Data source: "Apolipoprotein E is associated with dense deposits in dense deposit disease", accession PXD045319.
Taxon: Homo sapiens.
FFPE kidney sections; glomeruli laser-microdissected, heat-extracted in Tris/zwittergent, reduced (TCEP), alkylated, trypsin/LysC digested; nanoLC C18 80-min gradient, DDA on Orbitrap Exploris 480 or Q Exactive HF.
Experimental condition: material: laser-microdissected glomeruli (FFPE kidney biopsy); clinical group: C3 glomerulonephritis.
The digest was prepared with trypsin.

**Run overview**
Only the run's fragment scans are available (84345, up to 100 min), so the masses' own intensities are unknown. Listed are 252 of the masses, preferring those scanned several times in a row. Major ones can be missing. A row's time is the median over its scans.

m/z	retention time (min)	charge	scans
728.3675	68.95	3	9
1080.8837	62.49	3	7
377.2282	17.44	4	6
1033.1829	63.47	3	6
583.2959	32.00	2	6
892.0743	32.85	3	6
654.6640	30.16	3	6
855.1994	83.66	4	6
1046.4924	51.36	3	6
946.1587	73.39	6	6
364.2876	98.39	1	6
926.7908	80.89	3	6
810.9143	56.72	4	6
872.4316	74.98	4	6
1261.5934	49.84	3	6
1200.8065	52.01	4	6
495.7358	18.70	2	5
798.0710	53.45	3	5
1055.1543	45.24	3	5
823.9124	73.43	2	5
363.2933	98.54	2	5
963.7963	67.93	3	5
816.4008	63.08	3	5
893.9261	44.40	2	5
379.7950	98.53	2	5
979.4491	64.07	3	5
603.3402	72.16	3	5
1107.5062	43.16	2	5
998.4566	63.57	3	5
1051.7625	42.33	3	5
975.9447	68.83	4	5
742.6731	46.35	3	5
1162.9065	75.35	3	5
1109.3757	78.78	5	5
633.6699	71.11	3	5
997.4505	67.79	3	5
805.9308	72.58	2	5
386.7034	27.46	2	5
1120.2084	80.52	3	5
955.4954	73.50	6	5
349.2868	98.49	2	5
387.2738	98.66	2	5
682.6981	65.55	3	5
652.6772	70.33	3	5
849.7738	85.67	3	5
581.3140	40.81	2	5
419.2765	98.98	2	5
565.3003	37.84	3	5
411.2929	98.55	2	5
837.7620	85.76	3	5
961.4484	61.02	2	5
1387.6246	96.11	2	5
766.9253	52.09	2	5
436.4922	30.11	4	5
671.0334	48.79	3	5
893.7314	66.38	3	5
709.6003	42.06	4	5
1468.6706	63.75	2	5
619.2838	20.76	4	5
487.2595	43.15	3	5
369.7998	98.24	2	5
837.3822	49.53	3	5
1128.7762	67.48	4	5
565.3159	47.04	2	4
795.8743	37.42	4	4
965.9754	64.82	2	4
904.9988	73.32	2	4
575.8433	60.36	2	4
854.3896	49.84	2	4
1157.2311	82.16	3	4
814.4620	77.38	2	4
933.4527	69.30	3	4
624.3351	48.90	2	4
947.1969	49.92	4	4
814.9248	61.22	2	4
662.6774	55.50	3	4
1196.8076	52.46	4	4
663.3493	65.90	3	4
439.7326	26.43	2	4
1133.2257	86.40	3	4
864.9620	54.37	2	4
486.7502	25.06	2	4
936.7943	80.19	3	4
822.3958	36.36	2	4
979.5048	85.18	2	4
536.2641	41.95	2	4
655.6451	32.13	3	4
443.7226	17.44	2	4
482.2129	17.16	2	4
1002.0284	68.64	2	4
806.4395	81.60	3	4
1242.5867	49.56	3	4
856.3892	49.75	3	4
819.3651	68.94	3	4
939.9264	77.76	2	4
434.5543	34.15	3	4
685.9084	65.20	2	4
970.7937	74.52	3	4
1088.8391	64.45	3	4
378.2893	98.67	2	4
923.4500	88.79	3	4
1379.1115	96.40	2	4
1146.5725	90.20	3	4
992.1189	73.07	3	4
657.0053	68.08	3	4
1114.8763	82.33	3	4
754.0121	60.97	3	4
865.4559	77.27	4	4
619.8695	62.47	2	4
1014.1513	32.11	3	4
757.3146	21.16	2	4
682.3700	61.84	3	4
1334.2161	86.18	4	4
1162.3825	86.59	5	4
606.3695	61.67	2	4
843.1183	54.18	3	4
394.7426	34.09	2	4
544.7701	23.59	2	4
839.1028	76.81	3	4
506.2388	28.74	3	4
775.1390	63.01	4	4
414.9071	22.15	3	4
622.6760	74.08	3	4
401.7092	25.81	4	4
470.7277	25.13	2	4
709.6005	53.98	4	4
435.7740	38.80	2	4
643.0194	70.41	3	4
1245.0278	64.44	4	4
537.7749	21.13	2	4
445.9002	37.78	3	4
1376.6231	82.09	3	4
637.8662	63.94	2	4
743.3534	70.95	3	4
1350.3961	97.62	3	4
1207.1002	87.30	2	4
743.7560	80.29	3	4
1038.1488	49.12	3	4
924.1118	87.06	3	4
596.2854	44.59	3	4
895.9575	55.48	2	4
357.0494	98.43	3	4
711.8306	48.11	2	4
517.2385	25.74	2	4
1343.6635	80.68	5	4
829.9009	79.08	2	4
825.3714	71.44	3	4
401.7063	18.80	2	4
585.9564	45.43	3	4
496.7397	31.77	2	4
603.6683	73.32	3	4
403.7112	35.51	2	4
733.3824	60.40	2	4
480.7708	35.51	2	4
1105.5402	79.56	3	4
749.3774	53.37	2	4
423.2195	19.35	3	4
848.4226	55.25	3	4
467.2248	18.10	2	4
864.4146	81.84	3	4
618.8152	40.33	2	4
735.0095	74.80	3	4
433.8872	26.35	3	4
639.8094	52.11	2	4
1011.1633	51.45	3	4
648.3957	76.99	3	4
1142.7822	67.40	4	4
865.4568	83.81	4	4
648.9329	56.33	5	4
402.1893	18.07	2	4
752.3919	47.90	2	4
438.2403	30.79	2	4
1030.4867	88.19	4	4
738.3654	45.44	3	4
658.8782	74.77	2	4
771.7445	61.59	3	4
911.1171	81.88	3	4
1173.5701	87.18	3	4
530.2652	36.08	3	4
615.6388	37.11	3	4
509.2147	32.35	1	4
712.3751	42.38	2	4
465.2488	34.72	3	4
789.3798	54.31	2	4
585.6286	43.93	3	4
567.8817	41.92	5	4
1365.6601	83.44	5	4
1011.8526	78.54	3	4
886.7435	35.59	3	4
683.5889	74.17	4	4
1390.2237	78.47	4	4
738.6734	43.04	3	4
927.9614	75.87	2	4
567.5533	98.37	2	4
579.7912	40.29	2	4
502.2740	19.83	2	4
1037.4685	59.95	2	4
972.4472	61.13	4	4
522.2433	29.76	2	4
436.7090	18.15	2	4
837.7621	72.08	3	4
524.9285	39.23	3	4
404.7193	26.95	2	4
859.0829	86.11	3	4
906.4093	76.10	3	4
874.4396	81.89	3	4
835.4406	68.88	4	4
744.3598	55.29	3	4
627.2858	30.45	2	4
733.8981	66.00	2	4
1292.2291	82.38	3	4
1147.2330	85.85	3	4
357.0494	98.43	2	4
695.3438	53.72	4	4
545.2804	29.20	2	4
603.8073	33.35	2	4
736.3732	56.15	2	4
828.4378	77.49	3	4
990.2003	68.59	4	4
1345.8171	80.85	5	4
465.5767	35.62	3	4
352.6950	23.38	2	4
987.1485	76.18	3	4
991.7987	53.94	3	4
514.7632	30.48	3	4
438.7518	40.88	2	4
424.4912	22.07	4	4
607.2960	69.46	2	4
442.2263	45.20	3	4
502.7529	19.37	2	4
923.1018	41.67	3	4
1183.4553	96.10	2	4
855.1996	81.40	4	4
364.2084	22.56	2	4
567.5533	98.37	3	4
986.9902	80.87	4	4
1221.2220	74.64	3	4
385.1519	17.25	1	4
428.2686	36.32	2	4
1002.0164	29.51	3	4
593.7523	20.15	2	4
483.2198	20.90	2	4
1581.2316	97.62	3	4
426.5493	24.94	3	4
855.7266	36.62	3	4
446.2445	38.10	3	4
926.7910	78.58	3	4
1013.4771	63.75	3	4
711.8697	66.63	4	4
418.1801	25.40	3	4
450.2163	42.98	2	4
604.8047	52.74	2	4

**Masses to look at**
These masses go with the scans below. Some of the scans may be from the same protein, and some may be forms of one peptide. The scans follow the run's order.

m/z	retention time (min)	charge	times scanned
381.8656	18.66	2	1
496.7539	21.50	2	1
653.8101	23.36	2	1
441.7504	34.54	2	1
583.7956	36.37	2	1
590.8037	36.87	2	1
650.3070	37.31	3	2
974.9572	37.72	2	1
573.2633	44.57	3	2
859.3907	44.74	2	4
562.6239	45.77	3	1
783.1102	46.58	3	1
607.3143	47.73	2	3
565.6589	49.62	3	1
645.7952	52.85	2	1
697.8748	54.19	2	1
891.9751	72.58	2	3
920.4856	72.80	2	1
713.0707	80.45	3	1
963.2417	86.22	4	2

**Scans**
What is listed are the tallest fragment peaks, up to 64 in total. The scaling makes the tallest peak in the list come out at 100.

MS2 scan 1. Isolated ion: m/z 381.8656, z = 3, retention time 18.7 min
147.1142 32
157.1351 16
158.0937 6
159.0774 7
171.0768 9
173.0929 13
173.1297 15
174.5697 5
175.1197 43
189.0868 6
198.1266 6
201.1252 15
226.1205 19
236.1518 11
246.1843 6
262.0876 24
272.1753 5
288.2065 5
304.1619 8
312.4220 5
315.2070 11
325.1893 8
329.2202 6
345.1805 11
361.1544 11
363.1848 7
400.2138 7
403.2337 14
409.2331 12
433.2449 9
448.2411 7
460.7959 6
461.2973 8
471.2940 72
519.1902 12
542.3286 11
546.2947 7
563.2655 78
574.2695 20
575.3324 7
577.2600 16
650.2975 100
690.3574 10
Fragment ions:
y1 147.1142
y2 246.1843
y4 471.2940
y4^2 236.1518
y5 542.3286
y7^2 400.2138
b3 345.1805
b3^2 173.0929
int PQV 325.1893
What it could be:
* TKDPC[+57.0215]APQVK 98%

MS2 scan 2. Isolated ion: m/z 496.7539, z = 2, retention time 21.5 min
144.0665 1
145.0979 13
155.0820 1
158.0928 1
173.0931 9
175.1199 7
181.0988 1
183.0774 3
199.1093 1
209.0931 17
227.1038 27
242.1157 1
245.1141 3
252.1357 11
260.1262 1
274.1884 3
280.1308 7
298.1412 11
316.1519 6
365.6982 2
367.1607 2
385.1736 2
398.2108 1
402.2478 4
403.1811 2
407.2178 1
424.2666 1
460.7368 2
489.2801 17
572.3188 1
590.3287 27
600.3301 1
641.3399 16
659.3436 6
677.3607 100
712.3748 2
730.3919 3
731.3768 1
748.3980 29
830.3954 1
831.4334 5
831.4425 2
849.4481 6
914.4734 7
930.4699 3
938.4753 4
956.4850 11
Fragment ions:
y1 175.1199
y2 274.1884
y3 402.2478
y4 489.2801
y5 590.3287
y6 677.3607
y7 748.3980
y8 849.4481
b1 144.0665
b2 245.1141
b3 316.1519
b4 403.1811
y1-NH3 158.0928
y5-H2O 572.3188
y6-H2O 659.3436
y7-H2O 730.3919
y7-NH3 731.3768
y7-H2O^2 365.6982
y8-H2O 831.4334
b2-H2O 227.1038
b3-H2O 298.1412
b4-H2O 385.1736
int TA-CO 145.0979
int TA-H2O 155.0820
int TA 173.0931
int TAS-H2O 242.1157
int TAS 260.1262
What it could be:
* [+42.0106]-TTASTSQVR 99%

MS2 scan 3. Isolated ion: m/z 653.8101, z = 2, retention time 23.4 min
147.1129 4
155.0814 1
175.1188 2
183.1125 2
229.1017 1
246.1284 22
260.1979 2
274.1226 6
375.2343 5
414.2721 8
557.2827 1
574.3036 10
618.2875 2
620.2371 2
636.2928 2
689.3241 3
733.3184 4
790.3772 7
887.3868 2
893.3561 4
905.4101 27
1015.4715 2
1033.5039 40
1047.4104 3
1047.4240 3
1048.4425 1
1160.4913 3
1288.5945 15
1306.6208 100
Fragment ions:
y1 147.1129
y2 260.1979
y4 414.2721
y5 574.3036
y6 689.3241
y7 790.3772
y8 905.4101
y9 1033.5039
b2 274.1226
b5 618.2875
b6 733.3184
b7 893.3561
b9 1047.4240
y5-NH3 557.2827
y8-H2O 887.3868
a2 246.1284
precursor 1306.6208
int PG 155.0814
What it could be:
* C[+57.0215]LKDTDC[+57.0215]PGIK 99%

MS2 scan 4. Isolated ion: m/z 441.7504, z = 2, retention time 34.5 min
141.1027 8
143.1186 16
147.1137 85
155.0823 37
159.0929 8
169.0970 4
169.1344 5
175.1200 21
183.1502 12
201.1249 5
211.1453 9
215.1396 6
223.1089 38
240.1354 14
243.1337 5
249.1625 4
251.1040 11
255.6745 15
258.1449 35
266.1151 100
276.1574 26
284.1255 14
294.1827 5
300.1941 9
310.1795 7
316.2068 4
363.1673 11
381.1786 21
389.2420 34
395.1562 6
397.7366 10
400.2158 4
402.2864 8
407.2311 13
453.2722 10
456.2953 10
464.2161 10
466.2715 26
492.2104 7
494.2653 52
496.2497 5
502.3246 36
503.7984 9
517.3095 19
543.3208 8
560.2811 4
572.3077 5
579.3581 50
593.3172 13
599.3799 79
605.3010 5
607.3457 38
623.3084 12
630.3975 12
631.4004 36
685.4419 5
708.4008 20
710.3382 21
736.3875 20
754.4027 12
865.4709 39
Fragment ions: none
What it could be: unassigned

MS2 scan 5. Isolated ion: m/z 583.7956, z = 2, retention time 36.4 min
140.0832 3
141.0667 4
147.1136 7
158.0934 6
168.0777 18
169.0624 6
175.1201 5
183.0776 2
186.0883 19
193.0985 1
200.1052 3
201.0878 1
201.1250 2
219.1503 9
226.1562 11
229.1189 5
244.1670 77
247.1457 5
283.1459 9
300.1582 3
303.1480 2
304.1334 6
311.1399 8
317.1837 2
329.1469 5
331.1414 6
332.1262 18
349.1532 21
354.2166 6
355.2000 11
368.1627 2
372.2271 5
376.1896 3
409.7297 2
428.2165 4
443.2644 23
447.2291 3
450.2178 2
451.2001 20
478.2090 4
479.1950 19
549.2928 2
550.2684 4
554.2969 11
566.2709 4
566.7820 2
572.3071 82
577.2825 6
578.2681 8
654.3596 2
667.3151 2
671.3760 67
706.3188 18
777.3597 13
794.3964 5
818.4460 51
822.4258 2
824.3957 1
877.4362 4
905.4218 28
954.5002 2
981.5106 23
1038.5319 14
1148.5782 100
Fragment ions:
y1 147.1136
y2 244.1670
y3 372.2271
y4 443.2644
y5 572.3071
y6 671.3760
y7 818.4460
y7^2 409.7297
y8 981.5106
y9 1038.5319
b2 186.0883
b3 349.1532
y2-H2O 226.1562
y3-H2O 354.2166
y3-NH3 355.2000
y5-H2O 554.2969
b2-H2O 168.0777
b2-NH3 169.0624
b3-H2O 331.1414
b3-NH3 332.1262
b4-H2O 478.2090
b4-NH3 479.1950
b5-H2O 577.2825
b5-NH3 578.2681
b6-H2O 706.3188
b7-H2O 777.3597
b8-H2O 905.4218
a2 158.0934
int EA-H2O 183.0776
int AQ 200.1052
int EA 201.0878
int VE-CO 201.1250
int FV-CO 219.1503
int VE 229.1189
int FV 247.1457
int YF-CO 283.1459
int VEA 300.1582
int YF 311.1399
int EAQ 329.1469
int GYF 368.1627
int FVE 376.1896
int VEAQ 428.2165
int FVEA 447.2291
What it could be:
* QGYFVEAQPK 99%

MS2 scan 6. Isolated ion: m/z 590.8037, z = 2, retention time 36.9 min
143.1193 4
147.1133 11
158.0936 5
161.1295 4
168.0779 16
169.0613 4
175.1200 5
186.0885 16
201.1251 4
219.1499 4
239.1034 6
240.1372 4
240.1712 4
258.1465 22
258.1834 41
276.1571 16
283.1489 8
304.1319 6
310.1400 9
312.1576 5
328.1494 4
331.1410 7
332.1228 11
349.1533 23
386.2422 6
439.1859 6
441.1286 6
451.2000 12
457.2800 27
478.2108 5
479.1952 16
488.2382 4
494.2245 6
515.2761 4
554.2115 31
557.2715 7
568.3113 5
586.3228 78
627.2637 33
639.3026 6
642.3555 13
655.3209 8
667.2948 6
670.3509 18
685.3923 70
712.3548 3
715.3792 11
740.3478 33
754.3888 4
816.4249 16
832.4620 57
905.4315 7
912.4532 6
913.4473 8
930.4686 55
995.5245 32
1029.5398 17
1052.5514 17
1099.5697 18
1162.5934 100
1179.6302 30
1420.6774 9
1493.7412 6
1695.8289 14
Fragment ions: none
What it could be: no reliable match

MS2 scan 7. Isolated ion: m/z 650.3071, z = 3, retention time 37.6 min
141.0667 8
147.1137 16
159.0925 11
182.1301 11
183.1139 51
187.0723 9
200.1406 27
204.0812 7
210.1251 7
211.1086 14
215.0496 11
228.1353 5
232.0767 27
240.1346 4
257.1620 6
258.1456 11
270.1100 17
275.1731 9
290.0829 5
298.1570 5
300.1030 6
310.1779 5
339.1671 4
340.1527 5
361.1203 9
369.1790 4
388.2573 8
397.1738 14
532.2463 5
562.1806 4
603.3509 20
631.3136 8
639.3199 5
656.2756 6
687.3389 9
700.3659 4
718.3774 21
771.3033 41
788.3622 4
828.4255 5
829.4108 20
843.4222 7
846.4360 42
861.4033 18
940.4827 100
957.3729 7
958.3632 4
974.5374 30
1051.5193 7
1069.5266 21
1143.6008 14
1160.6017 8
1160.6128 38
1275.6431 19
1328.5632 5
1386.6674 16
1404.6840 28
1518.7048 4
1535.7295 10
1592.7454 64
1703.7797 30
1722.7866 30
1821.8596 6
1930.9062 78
Fragment ions:
y1 147.1137
y2 275.1731
y3 388.2573
y5 603.3509
y6 718.3774
y7 846.4360
y8 974.5374
y9 1160.6017
y10 1275.6431
y11 1404.6840
y12 1535.7295
y13 1592.7454
y14^2 861.4033
b2 228.1353
y2-H2O 257.1620
y2-NH3 258.1456
y6-H2O 700.3659
y7-H2O 828.4255
y7-NH3 829.4108
y11-H2O 1386.6674
y12-NH3 1518.7048
y13-NH3^2 788.3622
y14-H2O 1703.7797
b2-H2O 210.1251
b2-NH3 211.1086
b3-H2O 339.1671
b3-NH3 340.1527
b4-NH3 397.1738
b6-H2O 656.2756
b7-H2O 771.3033
b8-H2O 957.3729
b8-NH3 958.3632
b11-H2O 1328.5632
a2 200.1406
int EG 187.0723
imm. W 159.0925
What it could be:
* QVEGMEDWKQDSQLQK 99%
Probable co-eluting peptide: AC[+57.0215]EPGVDYVYK (2+), giving b2 232.0767, y2 310.1779, b3 361.1203, y5 687.3389, y8 940.4827, y9 1069.5266

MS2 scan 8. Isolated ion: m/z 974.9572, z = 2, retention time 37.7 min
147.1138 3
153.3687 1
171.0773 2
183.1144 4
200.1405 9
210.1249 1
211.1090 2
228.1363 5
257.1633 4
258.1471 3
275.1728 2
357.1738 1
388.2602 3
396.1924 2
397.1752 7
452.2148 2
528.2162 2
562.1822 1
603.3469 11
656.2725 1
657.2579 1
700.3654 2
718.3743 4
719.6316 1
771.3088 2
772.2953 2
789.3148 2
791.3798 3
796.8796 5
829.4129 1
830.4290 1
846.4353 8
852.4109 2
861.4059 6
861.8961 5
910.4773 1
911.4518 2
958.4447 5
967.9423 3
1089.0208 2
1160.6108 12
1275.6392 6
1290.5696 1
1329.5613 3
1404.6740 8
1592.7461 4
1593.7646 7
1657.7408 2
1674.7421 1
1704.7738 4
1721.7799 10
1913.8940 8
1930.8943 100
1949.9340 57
Same neutral mass as scan 7, in a different charge state and at about the same time. Recurring here: scan 7's y5, y6, y7, y9, y10, y11, y13 and y14^2.
Fragment ions:
y1 147.1138
y2 275.1728
y3 388.2602
y5 603.3469
y6 718.3743
y7 846.4353
y9 1160.6108
y10 1275.6392
y11 1404.6740
y13 1592.7461
y13^2 796.8796
y14 1721.7799
y14^2 861.4059
b2 228.1363
b3 357.1738
b7 789.3148
b14 1674.7421
y2-H2O 257.1633
y2-NH3 258.1471
y6-H2O 700.3654
y7-NH3 829.4129
y14-NH3 1704.7738
b2-H2O 210.1249
b2-NH3 211.1090
b4-H2O 396.1924
b4-NH3 397.1752
b5-NH3 528.2162
b6-H2O 656.2725
b6-NH3 657.2579
b7-H2O 771.3088
b7-NH3 772.2953
b11-NH3 1329.5613
b14-NH3 1657.7408
a2 200.1405
What it could be:
* QVEGMEDWKQDSQLQK 99%

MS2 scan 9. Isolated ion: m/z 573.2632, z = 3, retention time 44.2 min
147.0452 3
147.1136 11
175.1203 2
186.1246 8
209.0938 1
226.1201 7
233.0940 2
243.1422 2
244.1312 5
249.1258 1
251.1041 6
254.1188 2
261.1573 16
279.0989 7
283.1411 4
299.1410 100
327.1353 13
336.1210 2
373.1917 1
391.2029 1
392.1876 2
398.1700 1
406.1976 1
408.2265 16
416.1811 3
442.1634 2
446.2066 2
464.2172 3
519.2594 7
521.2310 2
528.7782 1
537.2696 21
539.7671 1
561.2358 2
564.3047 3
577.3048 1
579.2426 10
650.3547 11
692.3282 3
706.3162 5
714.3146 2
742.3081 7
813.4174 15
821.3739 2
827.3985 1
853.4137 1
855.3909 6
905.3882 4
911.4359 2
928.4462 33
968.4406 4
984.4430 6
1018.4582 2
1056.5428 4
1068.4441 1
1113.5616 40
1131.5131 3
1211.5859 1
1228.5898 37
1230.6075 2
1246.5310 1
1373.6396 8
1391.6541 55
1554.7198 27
Fragment ions:
y1 147.1136
y2 261.1573
y3 408.2265
y4 537.2696
y5 650.3547
y6 813.4174
y7 928.4462
y8 1056.5428
y8^2 528.7782
y9 1113.5616
y10 1228.5898
y11 1391.6541
y12 1554.7198
b2 327.1353
b8 1068.4441
y2-NH3 244.1312
y3-NH3 391.2029
y4-H2O 519.2594
y11-H2O 1373.6396
a2 299.1410
int GK 186.1246
int YD-CO 251.1041
int YD 279.0989
int YDG 336.1210
int YIE 406.1976
int DGKD 416.1811
int YYD 442.1634
int YDGK 464.2172
int DYIE 521.2310
What it could be:
* YYYDGKDYIEFNK 99%

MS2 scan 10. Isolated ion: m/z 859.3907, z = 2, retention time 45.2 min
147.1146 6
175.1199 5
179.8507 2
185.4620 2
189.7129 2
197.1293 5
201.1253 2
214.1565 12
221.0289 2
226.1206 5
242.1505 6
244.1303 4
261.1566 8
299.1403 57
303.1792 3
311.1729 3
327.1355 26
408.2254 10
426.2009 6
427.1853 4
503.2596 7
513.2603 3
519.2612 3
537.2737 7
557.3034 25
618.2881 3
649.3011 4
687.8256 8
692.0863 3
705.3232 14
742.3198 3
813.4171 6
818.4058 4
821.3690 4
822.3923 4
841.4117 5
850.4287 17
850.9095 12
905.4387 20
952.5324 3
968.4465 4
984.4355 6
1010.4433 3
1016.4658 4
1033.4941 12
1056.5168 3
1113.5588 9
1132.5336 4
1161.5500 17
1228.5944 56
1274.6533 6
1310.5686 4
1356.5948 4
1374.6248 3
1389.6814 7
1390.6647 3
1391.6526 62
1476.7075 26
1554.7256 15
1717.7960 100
The same neutral mass as scan 9, in a different charge state. The peaks in common include that scan's y2, y3, y4, y6, y9, y10, y11 and y12.
Fragment ions:
y1 147.1146
y2 261.1566
y3 408.2254
y4 537.2737
y6 813.4171
y9 1113.5588
y10 1228.5944
y11 1391.6526
y12 1554.7256
b2 327.1355
b10 1310.5686
y2-NH3 244.1303
y4-H2O 519.2612
y11-NH3 1374.6248
y11-NH3^2 687.8256
a2 299.1403
What it could be:
* YYYDGKDYIEFNK 99%

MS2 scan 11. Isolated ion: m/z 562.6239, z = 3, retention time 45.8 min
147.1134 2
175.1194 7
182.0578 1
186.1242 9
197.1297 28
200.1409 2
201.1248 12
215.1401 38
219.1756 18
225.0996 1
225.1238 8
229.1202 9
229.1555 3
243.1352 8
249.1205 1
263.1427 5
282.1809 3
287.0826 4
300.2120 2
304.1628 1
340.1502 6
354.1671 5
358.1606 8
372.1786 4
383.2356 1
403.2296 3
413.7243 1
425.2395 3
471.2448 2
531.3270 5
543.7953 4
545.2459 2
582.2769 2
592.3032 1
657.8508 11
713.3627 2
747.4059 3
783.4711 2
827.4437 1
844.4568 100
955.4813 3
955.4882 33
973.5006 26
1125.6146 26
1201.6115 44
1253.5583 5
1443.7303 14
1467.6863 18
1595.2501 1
Fragment ions:
y1 175.1194
y2 304.1628
y3 403.2296
y4 531.3270
y6 747.4059
y7 844.4568
y8 973.5006
y9^2 543.7953
y10 1201.6115
y11^2 657.8508
y12 1443.7303
b2 243.1352
b3 372.1786
y7-H2O^2 413.7243
y8-H2O 955.4813
y10-H2O^2 592.3032
b2-H2O 225.1238
b3-H2O 354.1671
b5-H2O 582.2769
a2 215.1401
int ID-CO 201.1248
int ID 229.1202
int EID-H2O 340.1502
int EID 358.1606
int IEID 471.2448
What it could be:
* EIEIDIEPTDKVER 99%

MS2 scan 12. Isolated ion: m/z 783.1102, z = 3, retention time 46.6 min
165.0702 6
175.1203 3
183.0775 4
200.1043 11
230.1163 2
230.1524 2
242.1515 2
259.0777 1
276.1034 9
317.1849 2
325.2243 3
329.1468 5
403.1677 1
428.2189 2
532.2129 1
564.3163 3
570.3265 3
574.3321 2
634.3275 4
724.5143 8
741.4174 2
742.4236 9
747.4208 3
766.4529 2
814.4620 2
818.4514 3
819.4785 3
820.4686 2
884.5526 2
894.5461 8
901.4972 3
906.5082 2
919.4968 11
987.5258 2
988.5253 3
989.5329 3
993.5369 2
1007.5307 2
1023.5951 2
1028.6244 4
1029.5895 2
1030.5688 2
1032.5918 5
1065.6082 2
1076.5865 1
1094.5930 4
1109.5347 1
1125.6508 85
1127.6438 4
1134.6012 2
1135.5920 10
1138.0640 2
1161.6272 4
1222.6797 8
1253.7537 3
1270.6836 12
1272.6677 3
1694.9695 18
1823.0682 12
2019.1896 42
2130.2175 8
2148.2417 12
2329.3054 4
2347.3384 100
Fragment ions:
y1 175.1203
y6 724.5143
y7 884.5526
y10 1125.6508
y11 1253.7537
y15^2 819.4785
y16 1694.9695
y17 1823.0682
y19 2019.1896
y20 2148.2417
b2 200.1043
b3 329.1468
b9 906.5082
b10 993.5369
b11 1094.5930
b12 1222.6797
b20^2 1030.5688
y20-H2O 2130.2175
y20-H2O^2 1065.6082
b2-NH3 183.0775
b11-H2O 1076.5865
precursor 2347.3384
int TK 230.1524
int STK 317.1849
int PVK 325.2243
What it could be:
* AQEPVKGPVSTKPGSC[+57.0215]PIILIR 99%

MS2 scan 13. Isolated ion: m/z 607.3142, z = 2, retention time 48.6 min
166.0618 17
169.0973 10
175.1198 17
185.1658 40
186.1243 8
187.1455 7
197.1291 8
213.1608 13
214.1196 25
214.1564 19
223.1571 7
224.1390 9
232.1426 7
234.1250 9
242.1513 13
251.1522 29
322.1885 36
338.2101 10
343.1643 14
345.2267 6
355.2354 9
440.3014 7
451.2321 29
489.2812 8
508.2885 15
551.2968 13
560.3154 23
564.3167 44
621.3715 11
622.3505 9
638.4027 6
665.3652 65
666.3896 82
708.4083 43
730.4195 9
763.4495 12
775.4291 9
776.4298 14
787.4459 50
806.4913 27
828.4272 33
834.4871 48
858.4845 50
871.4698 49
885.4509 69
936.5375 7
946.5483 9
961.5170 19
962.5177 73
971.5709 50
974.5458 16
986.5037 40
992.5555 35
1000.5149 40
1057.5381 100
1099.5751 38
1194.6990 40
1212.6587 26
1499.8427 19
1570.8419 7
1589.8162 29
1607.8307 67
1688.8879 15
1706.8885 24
Fragment ions:
y1 175.1198
y2 232.1426
y3 345.2267
y4 508.2885
y5 621.3715
y6 708.4083
y7 871.4698
y8 1000.5149
y9 1057.5381
b2 214.1196
b3 343.1643
a2 186.1243
What it could be:
* [+57.0215]-VGEYSLYIGR 85%

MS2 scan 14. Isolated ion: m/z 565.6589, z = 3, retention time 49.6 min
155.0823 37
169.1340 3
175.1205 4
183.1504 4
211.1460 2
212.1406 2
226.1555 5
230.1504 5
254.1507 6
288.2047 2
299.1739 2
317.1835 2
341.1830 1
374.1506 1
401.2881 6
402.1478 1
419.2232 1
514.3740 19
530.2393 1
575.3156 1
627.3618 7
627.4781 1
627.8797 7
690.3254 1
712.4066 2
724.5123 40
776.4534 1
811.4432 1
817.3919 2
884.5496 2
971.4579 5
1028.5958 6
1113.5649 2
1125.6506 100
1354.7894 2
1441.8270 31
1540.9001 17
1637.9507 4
Against scan 12, this peptide measures about 652.35 Da lighter. The peaks in common include scan 12's y1, y6, y7 and y10. Moved by the same mass: scan 12's b9 to 254.1507 (b3 here), b10 to 341.1830 (b4 here).
Fragment ions:
y1 175.1205
y2 288.2047
y3 401.2881
y4 514.3740
y6 724.5123
y7 884.5496
y9 1028.5958
y10 1125.6506
y12 1354.7894
y13 1441.8270
y14 1540.9001
y15 1637.9507
b2 155.0823
b3 254.1507
b4 341.1830
b9 811.4432
b10 971.4579
y13-H2O^2 712.4066
a3 226.1555
int PI-CO 183.1504
int PI 211.1460
int TK-H2O 212.1406
int TK 230.1504
int STK-H2O 299.1739
int STK 317.1835
int PGSC[+57.0215] 402.1478
What it could be:
* GPVSTKPGSC[+57.0215]PIILIR 99%

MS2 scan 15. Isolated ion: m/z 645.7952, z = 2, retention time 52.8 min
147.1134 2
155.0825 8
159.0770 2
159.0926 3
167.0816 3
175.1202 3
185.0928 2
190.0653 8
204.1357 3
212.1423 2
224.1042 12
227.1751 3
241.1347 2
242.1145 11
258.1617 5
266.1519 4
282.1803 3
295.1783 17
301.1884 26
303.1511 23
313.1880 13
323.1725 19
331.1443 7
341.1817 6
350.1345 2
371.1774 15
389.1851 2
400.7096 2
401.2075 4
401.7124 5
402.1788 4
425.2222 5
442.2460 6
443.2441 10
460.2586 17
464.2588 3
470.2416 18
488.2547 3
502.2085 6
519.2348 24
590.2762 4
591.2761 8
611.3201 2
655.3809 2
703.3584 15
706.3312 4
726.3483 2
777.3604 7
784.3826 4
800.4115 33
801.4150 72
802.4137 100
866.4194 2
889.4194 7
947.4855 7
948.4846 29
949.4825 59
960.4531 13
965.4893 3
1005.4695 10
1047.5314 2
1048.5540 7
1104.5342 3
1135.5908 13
Fragment ions:
y1 147.1134
y2 204.1357
y3 301.1884
y4 464.2588
y5 611.3201
y6 726.3483
y7 889.4194
y8 960.4531
b2 331.1443
b3 402.1788
a1 190.0653
a2 303.1511
What it could be:
* [+57.0215]-C[+57.0215]LAYDFYPGK 40%

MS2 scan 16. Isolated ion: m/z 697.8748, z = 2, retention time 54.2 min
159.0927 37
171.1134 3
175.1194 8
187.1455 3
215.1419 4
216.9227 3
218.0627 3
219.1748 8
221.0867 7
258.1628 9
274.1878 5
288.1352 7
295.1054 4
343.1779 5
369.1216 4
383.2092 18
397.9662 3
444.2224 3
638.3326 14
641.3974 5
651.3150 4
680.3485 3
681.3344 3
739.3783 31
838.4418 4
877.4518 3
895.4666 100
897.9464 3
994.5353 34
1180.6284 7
Fragment ions:
y1 175.1194
y6 638.3326
y7 739.3783
y8 838.4418
y9 895.4666
y10 994.5353
y11 1180.6284
b2 215.1419
y9-H2O 877.4518
b3-H2O 383.2092
a2 187.1455
int TW 288.1352
int WVG 343.1779
imm. W 159.0927
What it could be:
* ITWVGVTGATAYR 99%

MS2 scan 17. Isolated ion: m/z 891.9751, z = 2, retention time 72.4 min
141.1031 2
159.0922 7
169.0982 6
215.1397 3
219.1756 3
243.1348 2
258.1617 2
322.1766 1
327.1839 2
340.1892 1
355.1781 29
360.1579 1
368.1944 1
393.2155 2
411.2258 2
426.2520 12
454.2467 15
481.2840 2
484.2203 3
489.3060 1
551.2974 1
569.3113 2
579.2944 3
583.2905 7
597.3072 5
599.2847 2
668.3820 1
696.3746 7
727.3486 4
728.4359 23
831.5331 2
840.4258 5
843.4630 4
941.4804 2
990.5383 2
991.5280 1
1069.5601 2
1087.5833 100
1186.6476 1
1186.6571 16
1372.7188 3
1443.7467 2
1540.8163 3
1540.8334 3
Fragment ions:
y4 489.3060
y7 728.4359
y8 843.4630
y9 990.5383
y10 1087.5833
y11 1186.6476
y12 1372.7188
y13 1443.7467
y14 1540.8163
b2 243.1348
b3 340.1892
b4 411.2258
b5 597.3072
b6 696.3746
y10-H2O 1069.5601
b3-H2O 322.1766
b4-H2O 393.2155
b5-H2O 579.2944
a2 215.1397
a5 569.3113
a6 668.3820
int PA-CO 141.1031
int PA 169.0982
int PAW 355.1781
int PFD 360.1579
int PAAQ 368.1944
int PAWV 454.2467
int PAWVP 551.2974
int PFDPAA 599.2847
imm. W 159.0922
What it could be:
* EIPAWVPFDPAAQITK 99%

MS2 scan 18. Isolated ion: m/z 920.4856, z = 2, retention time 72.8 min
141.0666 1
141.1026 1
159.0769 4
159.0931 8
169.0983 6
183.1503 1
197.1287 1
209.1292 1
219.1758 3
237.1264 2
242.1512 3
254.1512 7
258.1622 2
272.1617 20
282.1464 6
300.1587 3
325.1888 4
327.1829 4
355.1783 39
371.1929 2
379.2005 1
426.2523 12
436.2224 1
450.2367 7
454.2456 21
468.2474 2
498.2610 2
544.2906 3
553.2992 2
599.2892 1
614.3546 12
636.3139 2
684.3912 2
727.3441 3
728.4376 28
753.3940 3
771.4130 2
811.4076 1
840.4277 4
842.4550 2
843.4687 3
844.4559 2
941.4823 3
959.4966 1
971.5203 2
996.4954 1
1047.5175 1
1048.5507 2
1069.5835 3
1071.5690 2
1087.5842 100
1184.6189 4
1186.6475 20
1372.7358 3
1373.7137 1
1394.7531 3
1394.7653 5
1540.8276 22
Fragment ions:
y7 728.4376
y8 843.4687
y10 1087.5842
y10^2 544.2906
y11 1186.6475
y12 1372.7358
y14 1540.8276
b2 300.1587
b4 468.2474
b6 753.3940
y6-NH3 614.3546
y10-H2O 1069.5835
b2-H2O 282.1464
b3-H2O 379.2005
b4-H2O 450.2367
b5-H2O 636.3139
a1 159.0769
a2 272.1617
int PA-CO 141.1026
int PA 169.0983
int VP 197.1287
int QI 242.1512
int PAW 355.1783
int PAWV 454.2456
int PFDPAA 599.2892
imm. W 159.0931
What it could be:
* [+57.0215]-EIPAWVPFDPAAQITK 35%

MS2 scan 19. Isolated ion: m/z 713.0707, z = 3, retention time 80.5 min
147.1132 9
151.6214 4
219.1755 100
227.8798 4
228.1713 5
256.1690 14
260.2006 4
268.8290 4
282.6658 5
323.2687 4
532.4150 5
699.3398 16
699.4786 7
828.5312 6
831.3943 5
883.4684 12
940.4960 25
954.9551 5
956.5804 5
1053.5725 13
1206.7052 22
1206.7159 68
Fragment ions:
y1 147.1132
y2 260.2006
y7 699.4786
y8 828.5312
y9 956.5804
b5 699.3398
b7 883.4684
b8 940.4960
b9 1053.5725
int LAA 256.1690
What it could be:
* [+57.0215]-RLEDQLAGLQQELAALALK 65%

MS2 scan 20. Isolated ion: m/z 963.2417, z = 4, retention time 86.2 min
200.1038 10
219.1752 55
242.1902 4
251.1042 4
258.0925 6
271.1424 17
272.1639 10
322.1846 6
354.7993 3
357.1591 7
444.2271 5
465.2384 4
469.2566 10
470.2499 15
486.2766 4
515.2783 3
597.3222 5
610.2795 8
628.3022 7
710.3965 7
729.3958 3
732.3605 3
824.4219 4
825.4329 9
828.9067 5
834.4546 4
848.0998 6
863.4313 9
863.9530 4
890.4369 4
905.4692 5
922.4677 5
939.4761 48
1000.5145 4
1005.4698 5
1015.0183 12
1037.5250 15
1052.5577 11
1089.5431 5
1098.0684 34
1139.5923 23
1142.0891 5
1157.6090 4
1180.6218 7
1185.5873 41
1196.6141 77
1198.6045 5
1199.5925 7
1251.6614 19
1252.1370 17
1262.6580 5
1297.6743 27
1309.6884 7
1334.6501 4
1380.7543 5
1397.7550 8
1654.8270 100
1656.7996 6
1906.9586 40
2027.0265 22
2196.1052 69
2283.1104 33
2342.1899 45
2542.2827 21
Fragment ions:
y2 322.1846
y3 469.2566
y4 597.3222
y5 710.3965
y6 825.4329
y7 939.4761
y8 1052.5577
y9 1139.5923
y10 1196.6141
y11 1309.6884
y12 1380.7543
y15^2 863.9530
b2 251.1042
b4 465.2384
b5 628.3022
b11 1262.6580
b17 2027.0265
b19^2 1098.0684
b20 2342.1899
b10-H2O 1157.6090
b19-NH3^2 1089.5431
int TGL 272.1639
int PAFQ 444.2271
What it could be:
* YSLTYIYTGLSKH[+57.0215]VEDVPAFQALGSLNDLQFFR 45%
* YSLTYIYTGLSK[+57.0215]HVEDVPAFQALGSLNDLQFFR 20%
* YSLTYIYTGLSKHVE[+57.0215]DVPAFQALGSLNDLQFFR 5%
These differ only in where the modification sits.

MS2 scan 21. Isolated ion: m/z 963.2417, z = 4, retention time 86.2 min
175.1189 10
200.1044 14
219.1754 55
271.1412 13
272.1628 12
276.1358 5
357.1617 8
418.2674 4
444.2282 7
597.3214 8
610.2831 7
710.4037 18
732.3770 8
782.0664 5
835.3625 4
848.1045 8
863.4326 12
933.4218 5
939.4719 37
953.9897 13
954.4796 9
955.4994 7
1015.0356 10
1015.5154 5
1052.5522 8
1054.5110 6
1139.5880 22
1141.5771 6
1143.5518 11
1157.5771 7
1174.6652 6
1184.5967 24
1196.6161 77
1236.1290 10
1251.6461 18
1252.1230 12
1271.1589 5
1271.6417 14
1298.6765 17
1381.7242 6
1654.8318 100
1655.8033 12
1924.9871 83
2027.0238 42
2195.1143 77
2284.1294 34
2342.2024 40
Fragment ions:
y1 175.1189
y4 597.3214
y5 710.4037
y7 939.4719
y8 1052.5522
y9 1139.5880
y10 1196.6161
b17 2027.0238
b19 2195.1143
b19^3 732.3770
b20 2342.2024
b22^2 1271.1589
int TGL 272.1628
int PAFQ 444.2282
What it could be:
* [+57.0215]-YSLTYIYTGLSKHVEDVPAFQALGSLNDLQFFR 15%
* YSLTYIYTGLSKH[+57.0215]VEDVPAFQALGSLNDLQFFR 10%
These differ only in where the modification sits.

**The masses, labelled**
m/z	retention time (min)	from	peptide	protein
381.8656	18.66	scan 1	TKDPC[+57.0215]APQVK	SPRR4
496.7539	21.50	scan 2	[+42.0106]-TTASTSQVR	FTH1
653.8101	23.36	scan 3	C[+57.0215]LKDTDC[+57.0215]PGIK	PI3
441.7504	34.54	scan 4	not assigned	-
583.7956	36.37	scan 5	QGYFVEAQPK	APCS
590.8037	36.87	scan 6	not assigned	-
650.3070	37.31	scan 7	QVEGMEDWKQDSQLQK	AZGP1
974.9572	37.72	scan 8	QVEGMEDWKQDSQLQK	AZGP1
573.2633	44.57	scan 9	YYYDGKDYIEFNK	AZGP1
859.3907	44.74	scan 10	YYYDGKDYIEFNK	AZGP1
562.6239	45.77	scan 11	EIEIDIEPTDKVER	NEDD8
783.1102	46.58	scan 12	AQEPVKGPVSTKPGSC[+57.0215]PIILIR	PI3
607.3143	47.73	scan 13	[+57.0215]-VGEYSLYIGR	APCS
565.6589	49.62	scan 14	GPVSTKPGSC[+57.0215]PIILIR	PI3
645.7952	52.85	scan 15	[+57.0215]-C[+57.0215]LAYDFYPGK (only a guess)	AZGP1, if the peptide is right
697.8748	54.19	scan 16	ITWVGVTGATAYR	COL7A1
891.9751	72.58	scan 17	EIPAWVPFDPAAQITK	AZGP1
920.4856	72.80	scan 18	[+57.0215]-EIPAWVPFDPAAQITK (only a guess)	AZGP1, if the peptide is right
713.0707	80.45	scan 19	[+57.0215]-RLEDQLAGLQQELAALALK (uncertain)	SUN2, if the peptide is right
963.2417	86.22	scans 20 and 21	YSLTYIYTGLSKH[+57.0215]VEDVPAFQALGSLNDLQFFR (only a guess)	AZGP1, if the peptide is right

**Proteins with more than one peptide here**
- Scans 3, 12 and 14: 3 peptides of Elafin (PI3, P19957). These scans cover residues 61-82 and 92-102 of its 117 residues.
- Scans 5 and 13: 2 peptides of Serum amyloid P-component (APCS, P02743). These scans cover residues 87-96 and 140-149 of its 223 residues.
- Scans 7, 8, 9, 10 and 17: 3 peptides of Zinc-alpha-2-glycoprotein (AZGP1, P25311). These scans cover residues 76-91 and 137-165 of its 298 residues. Scans 15, 18, 20 and 21 may belong here too.